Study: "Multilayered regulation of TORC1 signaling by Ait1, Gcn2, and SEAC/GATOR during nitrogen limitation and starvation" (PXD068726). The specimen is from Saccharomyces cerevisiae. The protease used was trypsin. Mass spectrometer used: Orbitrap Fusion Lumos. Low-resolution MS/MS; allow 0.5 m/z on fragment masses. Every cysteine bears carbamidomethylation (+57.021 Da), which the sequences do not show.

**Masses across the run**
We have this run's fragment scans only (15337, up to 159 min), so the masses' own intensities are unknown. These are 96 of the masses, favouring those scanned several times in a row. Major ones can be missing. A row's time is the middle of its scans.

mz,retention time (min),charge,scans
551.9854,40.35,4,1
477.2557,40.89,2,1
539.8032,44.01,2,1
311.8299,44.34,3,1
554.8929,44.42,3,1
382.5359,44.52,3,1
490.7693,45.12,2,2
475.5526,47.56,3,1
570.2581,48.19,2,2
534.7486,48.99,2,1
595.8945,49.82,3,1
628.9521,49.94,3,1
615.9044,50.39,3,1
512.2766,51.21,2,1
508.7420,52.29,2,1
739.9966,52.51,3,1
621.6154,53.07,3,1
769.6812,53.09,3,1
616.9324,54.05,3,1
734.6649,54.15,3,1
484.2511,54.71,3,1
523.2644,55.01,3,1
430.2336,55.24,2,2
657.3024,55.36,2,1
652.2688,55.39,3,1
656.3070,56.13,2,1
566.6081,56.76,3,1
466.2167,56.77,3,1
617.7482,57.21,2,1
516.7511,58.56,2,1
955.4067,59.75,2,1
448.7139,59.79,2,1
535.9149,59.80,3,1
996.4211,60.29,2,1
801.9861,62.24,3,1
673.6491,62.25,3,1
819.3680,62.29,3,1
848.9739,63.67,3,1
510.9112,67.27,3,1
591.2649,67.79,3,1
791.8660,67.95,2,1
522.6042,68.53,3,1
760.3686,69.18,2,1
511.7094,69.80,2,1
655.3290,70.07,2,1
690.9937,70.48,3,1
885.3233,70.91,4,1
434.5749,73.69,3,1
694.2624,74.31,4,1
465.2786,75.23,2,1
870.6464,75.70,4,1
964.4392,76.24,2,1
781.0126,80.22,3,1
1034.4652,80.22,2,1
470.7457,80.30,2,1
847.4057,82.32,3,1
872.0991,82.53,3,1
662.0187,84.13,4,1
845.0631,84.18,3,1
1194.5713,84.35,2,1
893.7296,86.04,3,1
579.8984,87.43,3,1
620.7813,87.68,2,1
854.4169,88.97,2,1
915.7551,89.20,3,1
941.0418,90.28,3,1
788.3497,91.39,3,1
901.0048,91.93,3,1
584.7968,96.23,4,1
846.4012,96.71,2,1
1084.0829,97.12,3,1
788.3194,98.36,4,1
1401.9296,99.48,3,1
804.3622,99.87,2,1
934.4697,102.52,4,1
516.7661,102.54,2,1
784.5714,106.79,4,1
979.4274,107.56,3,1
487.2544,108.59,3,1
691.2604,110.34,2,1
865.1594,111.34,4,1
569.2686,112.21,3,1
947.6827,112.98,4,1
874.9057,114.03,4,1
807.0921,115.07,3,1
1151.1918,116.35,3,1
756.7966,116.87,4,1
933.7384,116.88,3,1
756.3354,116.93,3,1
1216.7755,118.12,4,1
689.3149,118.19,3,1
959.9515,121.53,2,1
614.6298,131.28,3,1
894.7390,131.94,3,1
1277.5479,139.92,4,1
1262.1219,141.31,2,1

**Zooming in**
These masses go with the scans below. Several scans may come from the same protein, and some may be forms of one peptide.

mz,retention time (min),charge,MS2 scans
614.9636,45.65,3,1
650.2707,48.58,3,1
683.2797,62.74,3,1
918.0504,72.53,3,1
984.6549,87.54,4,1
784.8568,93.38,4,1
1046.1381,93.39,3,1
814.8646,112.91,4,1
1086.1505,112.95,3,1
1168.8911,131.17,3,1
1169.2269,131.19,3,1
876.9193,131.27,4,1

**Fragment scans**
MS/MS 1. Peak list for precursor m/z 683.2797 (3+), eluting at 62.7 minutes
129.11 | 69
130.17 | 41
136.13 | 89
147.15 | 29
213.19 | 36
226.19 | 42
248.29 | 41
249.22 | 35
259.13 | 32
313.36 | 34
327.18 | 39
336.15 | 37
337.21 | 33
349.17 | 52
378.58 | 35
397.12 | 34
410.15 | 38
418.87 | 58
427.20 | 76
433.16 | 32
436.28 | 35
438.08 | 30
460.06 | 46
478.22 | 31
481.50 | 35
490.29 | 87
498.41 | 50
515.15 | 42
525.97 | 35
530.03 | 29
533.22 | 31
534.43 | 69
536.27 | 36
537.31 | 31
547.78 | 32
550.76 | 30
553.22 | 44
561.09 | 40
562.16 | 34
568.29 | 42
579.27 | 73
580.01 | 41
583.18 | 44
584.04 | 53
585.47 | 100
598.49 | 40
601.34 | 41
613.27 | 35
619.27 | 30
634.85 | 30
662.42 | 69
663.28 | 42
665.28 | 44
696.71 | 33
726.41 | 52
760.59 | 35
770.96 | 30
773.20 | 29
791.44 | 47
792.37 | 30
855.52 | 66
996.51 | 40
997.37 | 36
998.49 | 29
Best candidate: KEDINDS[+79.9663]PDVEM[+15.9949]TESDK
Assignment confidence: 99%
Protein: SAGA complex/NuA4 acetyltransferase complex subunit TRA1 (TRA1, P38811)
Fragment matches: 147.15 [y1]; 349.17 [y3]; 478.22 [y4]; 490.29 [b8++]; 547.78 [b9++]; 579.27 [y5]; 584.04 [y10++]; 726.41 [y6]; 773.20 [y13-H2O++ or y13-NH3++]; 855.52 [y7]

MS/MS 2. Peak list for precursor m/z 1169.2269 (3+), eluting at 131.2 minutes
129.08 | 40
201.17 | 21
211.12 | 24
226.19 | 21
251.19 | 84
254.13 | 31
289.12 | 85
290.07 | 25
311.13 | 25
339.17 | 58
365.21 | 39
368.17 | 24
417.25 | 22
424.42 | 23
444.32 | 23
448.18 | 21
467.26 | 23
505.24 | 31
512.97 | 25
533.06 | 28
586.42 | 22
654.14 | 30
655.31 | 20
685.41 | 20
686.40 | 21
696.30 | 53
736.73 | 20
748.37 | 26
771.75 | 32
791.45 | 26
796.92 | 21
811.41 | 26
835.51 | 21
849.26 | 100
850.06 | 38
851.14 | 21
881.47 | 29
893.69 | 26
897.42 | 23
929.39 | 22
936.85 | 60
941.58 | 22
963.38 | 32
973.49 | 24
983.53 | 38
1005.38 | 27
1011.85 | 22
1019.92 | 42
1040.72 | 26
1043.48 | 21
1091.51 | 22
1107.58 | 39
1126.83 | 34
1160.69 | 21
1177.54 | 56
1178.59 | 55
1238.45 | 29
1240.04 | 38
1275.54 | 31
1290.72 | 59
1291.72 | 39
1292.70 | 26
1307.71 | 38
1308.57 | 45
Best candidate: LHNPVSYS[+79.9663]PSNEPIQPSSSLLSQLTQDTDNR isolated at M+1
Assignment confidence: 80%
Competing matches: LHNPVSYSPS[+79.9663]NEPIQPSSSLLSQLTQDTDNR isolated at M+1 (5%)
Same sequence; the site is what is uncertain.
Protein: Uncharacterized protein YEL043W (YEL043W, P32618)
Fragment matches under the best match: 251.19 [b2]; 289.12 [y2]; 365.21 [b3]; 444.32 [b4-H2O]; 505.24 [y4]; 533.06 [b10-H3PO4++]; 748.37 [y6]; 811.41 [b7]; 849.26 [y7]; 881.47 [y16++]; 1177.54 [y10]; 1290.72 [y11]; 1291.72 [y11 M+1]

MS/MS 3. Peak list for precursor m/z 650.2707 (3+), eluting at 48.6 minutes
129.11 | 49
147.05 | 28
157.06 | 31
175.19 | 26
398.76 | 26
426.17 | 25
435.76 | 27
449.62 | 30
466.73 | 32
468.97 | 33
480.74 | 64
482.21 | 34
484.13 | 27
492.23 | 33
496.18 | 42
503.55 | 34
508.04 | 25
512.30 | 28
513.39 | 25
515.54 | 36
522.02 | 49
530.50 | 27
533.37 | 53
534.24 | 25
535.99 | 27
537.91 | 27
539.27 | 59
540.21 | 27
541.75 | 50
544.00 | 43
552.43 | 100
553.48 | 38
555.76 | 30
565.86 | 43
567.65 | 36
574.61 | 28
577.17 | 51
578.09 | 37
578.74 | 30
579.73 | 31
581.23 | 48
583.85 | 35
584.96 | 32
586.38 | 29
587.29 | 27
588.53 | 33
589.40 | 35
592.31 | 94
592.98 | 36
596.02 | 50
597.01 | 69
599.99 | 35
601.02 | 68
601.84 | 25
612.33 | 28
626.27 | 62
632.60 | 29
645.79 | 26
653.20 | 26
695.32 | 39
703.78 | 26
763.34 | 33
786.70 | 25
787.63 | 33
Best candidate: SS[+79.9663]SSNTLNNNSHSYSNR
Assignment confidence: 50%
Competing matches: S[+79.9663]SSSNTLNNNSHSYSNR (30%); SSS[+79.9663]SNTLNNNSHSYSNR (10%); SSSS[+79.9663]NTLNNNSHSYSNR (5%)
Same sequence; the site is what is uncertain.
Protein: Arrestin-related trafficking adapter 5 (ART5, P53244)
Fragment matches under the best match: 157.06 [b2-H3PO4 or y1-H2O]; 175.19 [y1]; 484.13 [b9-H2O++]; 539.27 [y4]; 540.21 [y4 M+1]; 565.86 [y15+++]; 597.01 [y10++]; 626.27 [y5]; 653.20 [y11++ or b12-H2O++]; 703.78 [y12++]; 763.34 [y6]; 787.63 [b14++]

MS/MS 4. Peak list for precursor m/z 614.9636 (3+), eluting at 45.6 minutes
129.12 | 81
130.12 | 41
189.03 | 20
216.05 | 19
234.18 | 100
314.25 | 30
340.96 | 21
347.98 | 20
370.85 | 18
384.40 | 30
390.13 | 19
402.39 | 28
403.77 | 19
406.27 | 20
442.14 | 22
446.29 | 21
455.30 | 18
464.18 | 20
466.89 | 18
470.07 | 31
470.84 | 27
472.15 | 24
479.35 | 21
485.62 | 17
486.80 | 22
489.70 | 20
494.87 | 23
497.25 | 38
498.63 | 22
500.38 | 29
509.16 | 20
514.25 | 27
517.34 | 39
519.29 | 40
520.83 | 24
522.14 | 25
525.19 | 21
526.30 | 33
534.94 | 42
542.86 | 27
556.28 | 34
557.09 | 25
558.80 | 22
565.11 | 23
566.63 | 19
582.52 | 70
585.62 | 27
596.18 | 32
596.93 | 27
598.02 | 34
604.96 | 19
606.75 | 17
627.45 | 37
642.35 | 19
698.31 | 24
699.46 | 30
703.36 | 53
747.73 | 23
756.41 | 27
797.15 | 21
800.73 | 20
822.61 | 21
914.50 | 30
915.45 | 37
Best candidate: RQVAATASEKS[+79.9663]DIGDSK
Assignment confidence: 95%
Competing matches: RQVAATAS[+79.9663]EKSDIGDSK (5%)
Same sequence; the site is what is uncertain.
Protein: Ino eighty subunit 2 (IES2, P40154)
Fragment matches under the best match: 129.12 [a1 or y1-H2O]; 234.18 [y2]; 314.25 [b6++]; 384.40 [b3 or b8-H2O++]; 406.27 [y4]; 455.30 [b4]; 519.29 [y5]; 522.14 [b10++]; 526.30 [b5]; 556.28 [b11-H3PO4++]; 582.52 [p-H3PO4+++]; 627.45 [b6]; 703.36 [y7-H3PO4]; 756.41 [b15-H3PO4++]; 914.50 [b9]

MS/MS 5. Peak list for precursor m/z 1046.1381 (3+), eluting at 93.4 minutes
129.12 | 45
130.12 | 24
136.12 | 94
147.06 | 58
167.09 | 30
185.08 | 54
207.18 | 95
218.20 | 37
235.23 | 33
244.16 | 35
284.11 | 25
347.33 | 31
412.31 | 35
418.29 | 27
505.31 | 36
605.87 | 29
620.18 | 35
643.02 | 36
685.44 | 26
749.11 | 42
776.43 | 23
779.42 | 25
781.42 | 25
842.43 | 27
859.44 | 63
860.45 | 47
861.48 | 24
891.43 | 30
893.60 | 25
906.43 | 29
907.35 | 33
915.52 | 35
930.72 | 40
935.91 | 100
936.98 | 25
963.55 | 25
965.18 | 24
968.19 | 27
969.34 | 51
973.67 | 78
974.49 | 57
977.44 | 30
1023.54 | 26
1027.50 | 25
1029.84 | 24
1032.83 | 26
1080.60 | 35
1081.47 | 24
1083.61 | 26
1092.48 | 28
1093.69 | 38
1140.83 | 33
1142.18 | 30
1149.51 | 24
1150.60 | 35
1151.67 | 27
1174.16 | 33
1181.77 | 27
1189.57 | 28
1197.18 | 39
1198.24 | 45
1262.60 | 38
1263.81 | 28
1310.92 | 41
Best candidate: YAPSVQLNHT[+79.9663]PRDAEDLGDVEEDSAEAK
Assignment confidence: 95%
Protein: Histone deacetylase RPD3 (RPD3, P32561)
Fragment matches: 129.12 [y1-H2O]; 136.12 [Imm-Y]; 147.06 [y1]; 207.18 [a2]; 218.20 [y2]; 235.23 [b2]; 347.33 [y3]; 418.29 [y4]; 505.31 [y5]; 620.18 [y6]; 935.91 [y25+++]; 973.67 [y18++]; 977.44 [y9]; 1080.60 [b19++]; 1083.61 [y20-H3PO4++]; 1092.48 [y10]; 1149.51 [y11]; 1189.57 [y21++]; 1197.18 [y22-H3PO4++]; 1262.60 [y12]

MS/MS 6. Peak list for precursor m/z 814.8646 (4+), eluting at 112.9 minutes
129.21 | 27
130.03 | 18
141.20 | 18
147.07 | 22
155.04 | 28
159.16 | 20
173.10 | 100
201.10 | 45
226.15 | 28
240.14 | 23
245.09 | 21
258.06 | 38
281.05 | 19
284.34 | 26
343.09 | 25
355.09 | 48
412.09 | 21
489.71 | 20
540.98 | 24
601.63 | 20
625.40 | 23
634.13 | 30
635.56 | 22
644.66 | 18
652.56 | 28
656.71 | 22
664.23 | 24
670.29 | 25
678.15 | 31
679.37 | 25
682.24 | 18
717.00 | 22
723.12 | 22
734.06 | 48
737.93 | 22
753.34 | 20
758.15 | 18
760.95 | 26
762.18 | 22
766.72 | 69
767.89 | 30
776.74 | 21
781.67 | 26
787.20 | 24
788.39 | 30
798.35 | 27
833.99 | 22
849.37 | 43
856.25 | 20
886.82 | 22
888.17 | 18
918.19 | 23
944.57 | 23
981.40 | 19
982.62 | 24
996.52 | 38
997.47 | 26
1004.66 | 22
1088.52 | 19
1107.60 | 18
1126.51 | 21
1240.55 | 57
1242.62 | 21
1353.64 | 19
Best candidate: AEQGDLDS[+79.9663]PKEPQADELLDEFSKNDEEK
Assignment confidence: 90%
Protein: SAGA complex/NuA4 acetyltransferase complex subunit TRA1 (TRA1, P38811)
Fragment matches: 129.21 [y1-H2O]; 147.07 [y1]; 173.10 [a2]; 201.10 [b2]; 625.40 [b12-H3PO4++]; 634.13 [y5]; 734.06 [y12++]; 798.35 [b8-H3PO4 or y13++]; 849.37 [y7]; 856.25 [y14++]; 996.52 [y8]; 997.47 [y8 M+1]; 1107.60 [y9-H2O]; 1240.55 [y10]; 1353.64 [y11]

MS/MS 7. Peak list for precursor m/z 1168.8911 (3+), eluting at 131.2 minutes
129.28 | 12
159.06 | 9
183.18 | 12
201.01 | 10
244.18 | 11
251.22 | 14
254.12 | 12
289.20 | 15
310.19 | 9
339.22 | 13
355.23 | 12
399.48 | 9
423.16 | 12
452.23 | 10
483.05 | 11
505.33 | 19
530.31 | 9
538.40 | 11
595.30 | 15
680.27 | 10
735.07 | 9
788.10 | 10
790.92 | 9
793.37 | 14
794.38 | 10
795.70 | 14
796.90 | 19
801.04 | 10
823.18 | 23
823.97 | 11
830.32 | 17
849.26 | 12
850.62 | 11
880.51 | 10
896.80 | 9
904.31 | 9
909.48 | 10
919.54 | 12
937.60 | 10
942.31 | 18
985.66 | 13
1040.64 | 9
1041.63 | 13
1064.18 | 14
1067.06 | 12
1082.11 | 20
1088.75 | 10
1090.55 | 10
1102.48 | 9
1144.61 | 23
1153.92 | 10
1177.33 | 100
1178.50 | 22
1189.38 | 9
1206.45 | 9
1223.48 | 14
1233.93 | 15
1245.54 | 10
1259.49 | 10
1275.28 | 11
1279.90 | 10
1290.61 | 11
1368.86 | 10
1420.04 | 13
Best candidate: LHNPVSYS[+79.9663]PSNEPIQPSSSLLSQLTQDTDNR
Assignment confidence: 65%
Competing matches: LHNPVSYSPS[+79.9663]NEPIQPSSSLLSQLTQDTDNR (15%); LHNPVS[+79.9663]YSPSNEPIQPSSSLLSQLTQDTDNR (10%)
Same sequence; the site is what is uncertain.
Protein: Uncharacterized protein YEL043W (YEL043W, P32618)
Fragment matches under the best match: 183.18 [b3++]; 251.22 [b2]; 289.20 [y2]; 505.33 [y4]; 538.40 [b9++]; 793.37 [b7-H2O]; 849.26 [y7]; 880.51 [b8-H3PO4]; 1090.55 [y9]; 1144.61 [b10-H2O]; 1177.33 [y10]; 1178.50 [y10 M+1]; 1223.48 [b23-H3PO4++]; 1259.49 [b11-NH3]; 1279.90 [b24-H3PO4++]; 1290.61 [y11]

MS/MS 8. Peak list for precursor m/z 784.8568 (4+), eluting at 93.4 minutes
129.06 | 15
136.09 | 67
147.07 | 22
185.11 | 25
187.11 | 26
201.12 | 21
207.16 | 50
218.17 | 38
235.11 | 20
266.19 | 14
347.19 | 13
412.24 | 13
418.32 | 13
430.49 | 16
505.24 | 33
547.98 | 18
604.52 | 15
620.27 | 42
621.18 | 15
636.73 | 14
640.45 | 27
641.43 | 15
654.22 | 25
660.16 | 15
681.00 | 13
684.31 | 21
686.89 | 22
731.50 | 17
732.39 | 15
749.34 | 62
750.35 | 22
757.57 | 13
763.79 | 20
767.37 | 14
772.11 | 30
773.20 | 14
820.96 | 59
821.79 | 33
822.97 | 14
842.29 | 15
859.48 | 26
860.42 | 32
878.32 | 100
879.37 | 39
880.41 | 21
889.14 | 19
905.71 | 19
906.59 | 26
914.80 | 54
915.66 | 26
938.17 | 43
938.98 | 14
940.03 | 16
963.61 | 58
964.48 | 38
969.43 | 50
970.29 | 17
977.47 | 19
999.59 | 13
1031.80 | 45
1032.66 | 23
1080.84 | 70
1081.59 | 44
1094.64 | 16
Same neutral mass as scan 5, at another charge and at about the same time. Shared peaks include scan 5's b2, y1, y2, y3, y4, y5, y6 and y9.
Best candidate: YAPSVQLNHT[+79.9663]PRDAEDLGDVEEDSAEAK
Assignment confidence: 75%
Competing matches: YAPS[+79.9663]VQLNHTPRDAEDLGDVEEDSAEAK (10%)
Same sequence; the site is what is uncertain.
Protein: Histone deacetylase RPD3 (RPD3, P32561)
Fragment matches under the best match: 129.06 [y1-H2O]; 136.09 [Imm-Y]; 147.07 [y1]; 201.12 [y2-NH3]; 207.16 [a2]; 218.17 [y2]; 235.11 [b2]; 347.19 [y3]; 418.32 [y4]; 505.24 [y5]; 620.27 [y6]; 621.18 [y6 M+1]; 731.50 [b13-H3PO4++]; 749.34 [y7]; 750.35 [y7 M+1]; 767.37 [b14-H3PO4++]; 878.32 [y8]; 879.37 [y8 M+1]; 889.14 [b16-H3PO4++]; 938.17 [b16++]; 977.47 [y9]; 1031.80 [b19-H3PO4++]; 1080.84 [b19++ or b20-H3PO4++]

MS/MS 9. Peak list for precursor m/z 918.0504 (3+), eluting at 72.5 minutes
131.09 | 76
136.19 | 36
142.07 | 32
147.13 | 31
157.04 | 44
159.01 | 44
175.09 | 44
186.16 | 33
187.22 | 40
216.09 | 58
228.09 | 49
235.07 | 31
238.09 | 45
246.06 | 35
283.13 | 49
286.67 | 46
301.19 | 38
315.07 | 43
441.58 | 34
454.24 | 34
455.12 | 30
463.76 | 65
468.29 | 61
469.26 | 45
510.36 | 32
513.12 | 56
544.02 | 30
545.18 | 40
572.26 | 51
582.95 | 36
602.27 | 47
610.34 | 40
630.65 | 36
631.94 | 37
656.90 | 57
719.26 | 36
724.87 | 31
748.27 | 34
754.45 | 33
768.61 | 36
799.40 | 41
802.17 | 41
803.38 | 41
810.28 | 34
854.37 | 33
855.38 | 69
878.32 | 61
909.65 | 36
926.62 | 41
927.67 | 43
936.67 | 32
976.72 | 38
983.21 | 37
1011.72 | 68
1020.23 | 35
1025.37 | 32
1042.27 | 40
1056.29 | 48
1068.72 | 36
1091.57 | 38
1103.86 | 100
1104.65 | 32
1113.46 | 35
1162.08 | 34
Best candidate: SASSPANADTDIQDSST[+79.9663]PSTS[+79.9663]PSGRR
Assignment confidence: 15%
Competing matches: SASSPANADTDIQDSSTPS[+79.9663]TS[+79.9663]PSGRR (10%); SASSPANADTDIQDSSTPST[+79.9663]S[+79.9663]PSGRR (10%); SASSPANADTDIQDS[+79.9663]STPSTS[+79.9663]PSGRR (5%)
Same sequence; the site is what is uncertain.
Protein: Uncharacterized protein YEL043W (YEL043W, P32618), if the peptide is right
Fragment matches under the best match: 131.09 [a2]; 159.01 [b2]; 175.09 [y1]; 246.06 [b3]; 572.26 [y5]; 748.27 [y13++]; 976.72 [y17++]; 1162.08 [y21++]

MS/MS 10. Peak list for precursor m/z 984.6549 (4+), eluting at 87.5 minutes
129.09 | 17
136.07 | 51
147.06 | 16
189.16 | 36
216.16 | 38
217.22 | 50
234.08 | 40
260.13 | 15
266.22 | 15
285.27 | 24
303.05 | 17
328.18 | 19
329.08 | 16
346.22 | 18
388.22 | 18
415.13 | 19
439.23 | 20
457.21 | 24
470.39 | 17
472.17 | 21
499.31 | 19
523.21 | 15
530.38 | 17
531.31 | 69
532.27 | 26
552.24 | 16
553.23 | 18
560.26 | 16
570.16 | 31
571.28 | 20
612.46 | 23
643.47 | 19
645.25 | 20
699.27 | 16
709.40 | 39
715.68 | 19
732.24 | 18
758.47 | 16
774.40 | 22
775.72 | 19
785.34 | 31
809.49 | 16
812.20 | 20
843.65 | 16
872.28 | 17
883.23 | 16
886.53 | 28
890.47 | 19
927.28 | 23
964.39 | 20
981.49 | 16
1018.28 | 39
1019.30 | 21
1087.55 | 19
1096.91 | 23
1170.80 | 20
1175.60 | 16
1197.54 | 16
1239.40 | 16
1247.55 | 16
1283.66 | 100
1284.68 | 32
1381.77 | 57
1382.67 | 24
Best candidate: SEES[+79.9663]YYAQNDVGQKGEEEQDGESGGYEDNEPSISK isolated at M+1
Assignment confidence: 40%
Competing matches: SEESYYAQNDVGQKGEEEQDGES[+79.9663]GGYEDNEPSISK isolated at M+1 (25%); SEESYY[+79.9663]AQNDVGQKGEEEQDGESGGYEDNEPSISK isolated at M+1 (10%); SEESYYAQNDVGQKGEEEQDGESGGY[+79.9663]EDNEPSISK isolated at M+1 (5%)
Same sequence; the site is what is uncertain.
Protein: Ino eighty subunit 2 (IES2, P40154), if the peptide is right
Fragment matches under the best match: 129.09 [y1-H2O]; 136.07 [Imm-Y]; 147.06 [y1]; 189.16 [a2]; 216.16 [y2-H2O]; 217.22 [b2]; 234.08 [y2]; 266.22 [y5++]; 328.18 [b3-H2O]; 346.22 [b3]; 415.13 [b4-H3PO4]; 531.31 [y5]; 532.27 [y5 M+1]; 774.40 [y7]; 812.20 [b7-H3PO4]; 1018.28 [y9]; 1019.30 [y9 M+1]; 1197.54 [y32+++]; 1239.40 [a10]; 1283.66 [y34+++]

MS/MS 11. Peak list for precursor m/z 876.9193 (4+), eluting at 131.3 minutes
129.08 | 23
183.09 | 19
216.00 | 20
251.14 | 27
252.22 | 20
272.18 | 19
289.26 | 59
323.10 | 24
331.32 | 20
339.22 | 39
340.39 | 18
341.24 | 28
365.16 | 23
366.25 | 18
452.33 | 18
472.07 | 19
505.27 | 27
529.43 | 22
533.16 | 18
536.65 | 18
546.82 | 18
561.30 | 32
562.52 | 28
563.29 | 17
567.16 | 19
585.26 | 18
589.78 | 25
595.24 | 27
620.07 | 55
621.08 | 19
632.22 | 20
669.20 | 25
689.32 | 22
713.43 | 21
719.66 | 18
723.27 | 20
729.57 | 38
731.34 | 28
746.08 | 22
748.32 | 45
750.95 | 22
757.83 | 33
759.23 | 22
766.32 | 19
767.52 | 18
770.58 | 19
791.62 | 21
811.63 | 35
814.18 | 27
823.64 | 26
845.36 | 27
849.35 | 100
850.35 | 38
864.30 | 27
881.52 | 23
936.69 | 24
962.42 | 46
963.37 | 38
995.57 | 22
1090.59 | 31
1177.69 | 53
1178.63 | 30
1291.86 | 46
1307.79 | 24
Best candidate: LHNPVSYS[+79.9663]PSNEPIQPSSSLLSQLTQDTDNR
Assignment confidence: 80%
Competing matches: LHNPVSYSPS[+79.9663]NEPIQPSSSLLSQLTQDTDNR (10%)
Same sequence; the site is what is uncertain.
Protein: Uncharacterized protein YEL043W (YEL043W, P32618)
Fragment matches under the best match: 183.09 [b3++]; 251.14 [b2]; 272.18 [y2-NH3]; 289.26 [y2]; 365.16 [b3]; 505.27 [y4]; 561.30 [b5]; 620.07 [y5]; 621.08 [y5 M+1]; 731.34 [y6-NH3]; 746.08 [y13++]; 748.32 [y6]; 823.64 [b15-H3PO4++]; 849.35 [y7]; 850.35 [y7 M+1]; 881.52 [y16++]; 962.42 [y8]; 1090.59 [y9]; 1177.69 [y10]; 1178.63 [y10 M+1]

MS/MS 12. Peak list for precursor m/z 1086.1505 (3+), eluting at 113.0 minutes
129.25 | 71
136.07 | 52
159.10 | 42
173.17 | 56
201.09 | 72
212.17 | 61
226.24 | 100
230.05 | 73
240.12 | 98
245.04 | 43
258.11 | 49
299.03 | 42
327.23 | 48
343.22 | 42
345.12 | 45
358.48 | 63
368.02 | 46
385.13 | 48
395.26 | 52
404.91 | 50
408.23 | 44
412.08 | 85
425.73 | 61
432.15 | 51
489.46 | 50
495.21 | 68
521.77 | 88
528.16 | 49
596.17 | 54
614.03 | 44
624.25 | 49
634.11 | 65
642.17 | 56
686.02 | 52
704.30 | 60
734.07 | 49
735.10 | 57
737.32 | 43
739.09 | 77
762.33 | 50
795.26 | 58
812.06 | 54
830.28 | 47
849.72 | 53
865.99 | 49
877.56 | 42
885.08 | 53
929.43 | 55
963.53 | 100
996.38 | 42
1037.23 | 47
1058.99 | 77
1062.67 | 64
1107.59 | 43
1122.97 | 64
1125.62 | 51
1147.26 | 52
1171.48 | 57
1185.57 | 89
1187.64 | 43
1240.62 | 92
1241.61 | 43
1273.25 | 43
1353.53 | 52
The same neutral mass as scan 6, in a different charge state and at about the same time. The peaks in common include scan 6's b2, y5, y8, y10 and y11.
Best candidate: AEQGDLDS[+79.9663]PKEPQADELLDEFSKNDEEK
Assignment confidence: 90%
Protein: SAGA complex/NuA4 acetyltransferase complex subunit TRA1 (TRA1, P38811)
Fragment matches: 173.17 [a2]; 201.09 [b2]; 634.11 [y5]; 762.33 [y6]; 996.38 [y8]; 1062.67 [y27+++]; 1125.62 [y9]; 1240.62 [y10]; 1241.61 [y10 M+1]; 1353.53 [y11]

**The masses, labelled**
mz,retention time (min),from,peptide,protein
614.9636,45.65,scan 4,RQVAATASEKS[+79.9663]DIGDSK (site uncertain),IES2
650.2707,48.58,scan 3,SS[+79.9663]SSNTLNNNSHSYSNR (site uncertain),ART5
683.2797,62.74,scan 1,KEDINDS[+79.9663]PDVEM[+15.9949]TESDK,TRA1
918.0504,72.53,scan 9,SASSPANADTDIQDSST[+79.9663]PSTS[+79.9663]PSGRR (only a guess),"YEL043W, if the peptide is right"
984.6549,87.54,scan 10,SEES[+79.9663]YYAQNDVGQKGEEEQDGESGGYEDNEPSISK isolated at M+1 (only a guess),"IES2, if the peptide is right"
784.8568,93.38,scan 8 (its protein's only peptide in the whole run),YAPSVQLNHT[+79.9663]PRDAEDLGDVEEDSAEAK (site uncertain),RPD3 (rests on one peptide)
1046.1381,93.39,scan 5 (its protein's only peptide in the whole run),YAPSVQLNHT[+79.9663]PRDAEDLGDVEEDSAEAK,RPD3 (rests on one peptide)
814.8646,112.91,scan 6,AEQGDLDS[+79.9663]PKEPQADELLDEFSKNDEEK,TRA1
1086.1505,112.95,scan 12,AEQGDLDS[+79.9663]PKEPQADELLDEFSKNDEEK,TRA1
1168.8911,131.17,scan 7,LHNPVSYS[+79.9663]PSNEPIQPSSSLLSQLTQDTDNR (site uncertain),YEL043W
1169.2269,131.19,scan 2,LHNPVSYS[+79.9663]PSNEPIQPSSSLLSQLTQDTDNR isolated at M+1 (site uncertain),YEL043W
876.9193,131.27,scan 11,LHNPVSYS[+79.9663]PSNEPIQPSSSLLSQLTQDTDNR (site uncertain),YEL043W

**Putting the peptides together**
- Scans 1, 6 and 12: 2 peptides of SAGA complex/NuA4 acetyltransferase complex subunit TRA1 (TRA1, P38811). These scans cover residues 165-192 and 536-552 of its 3744 residues.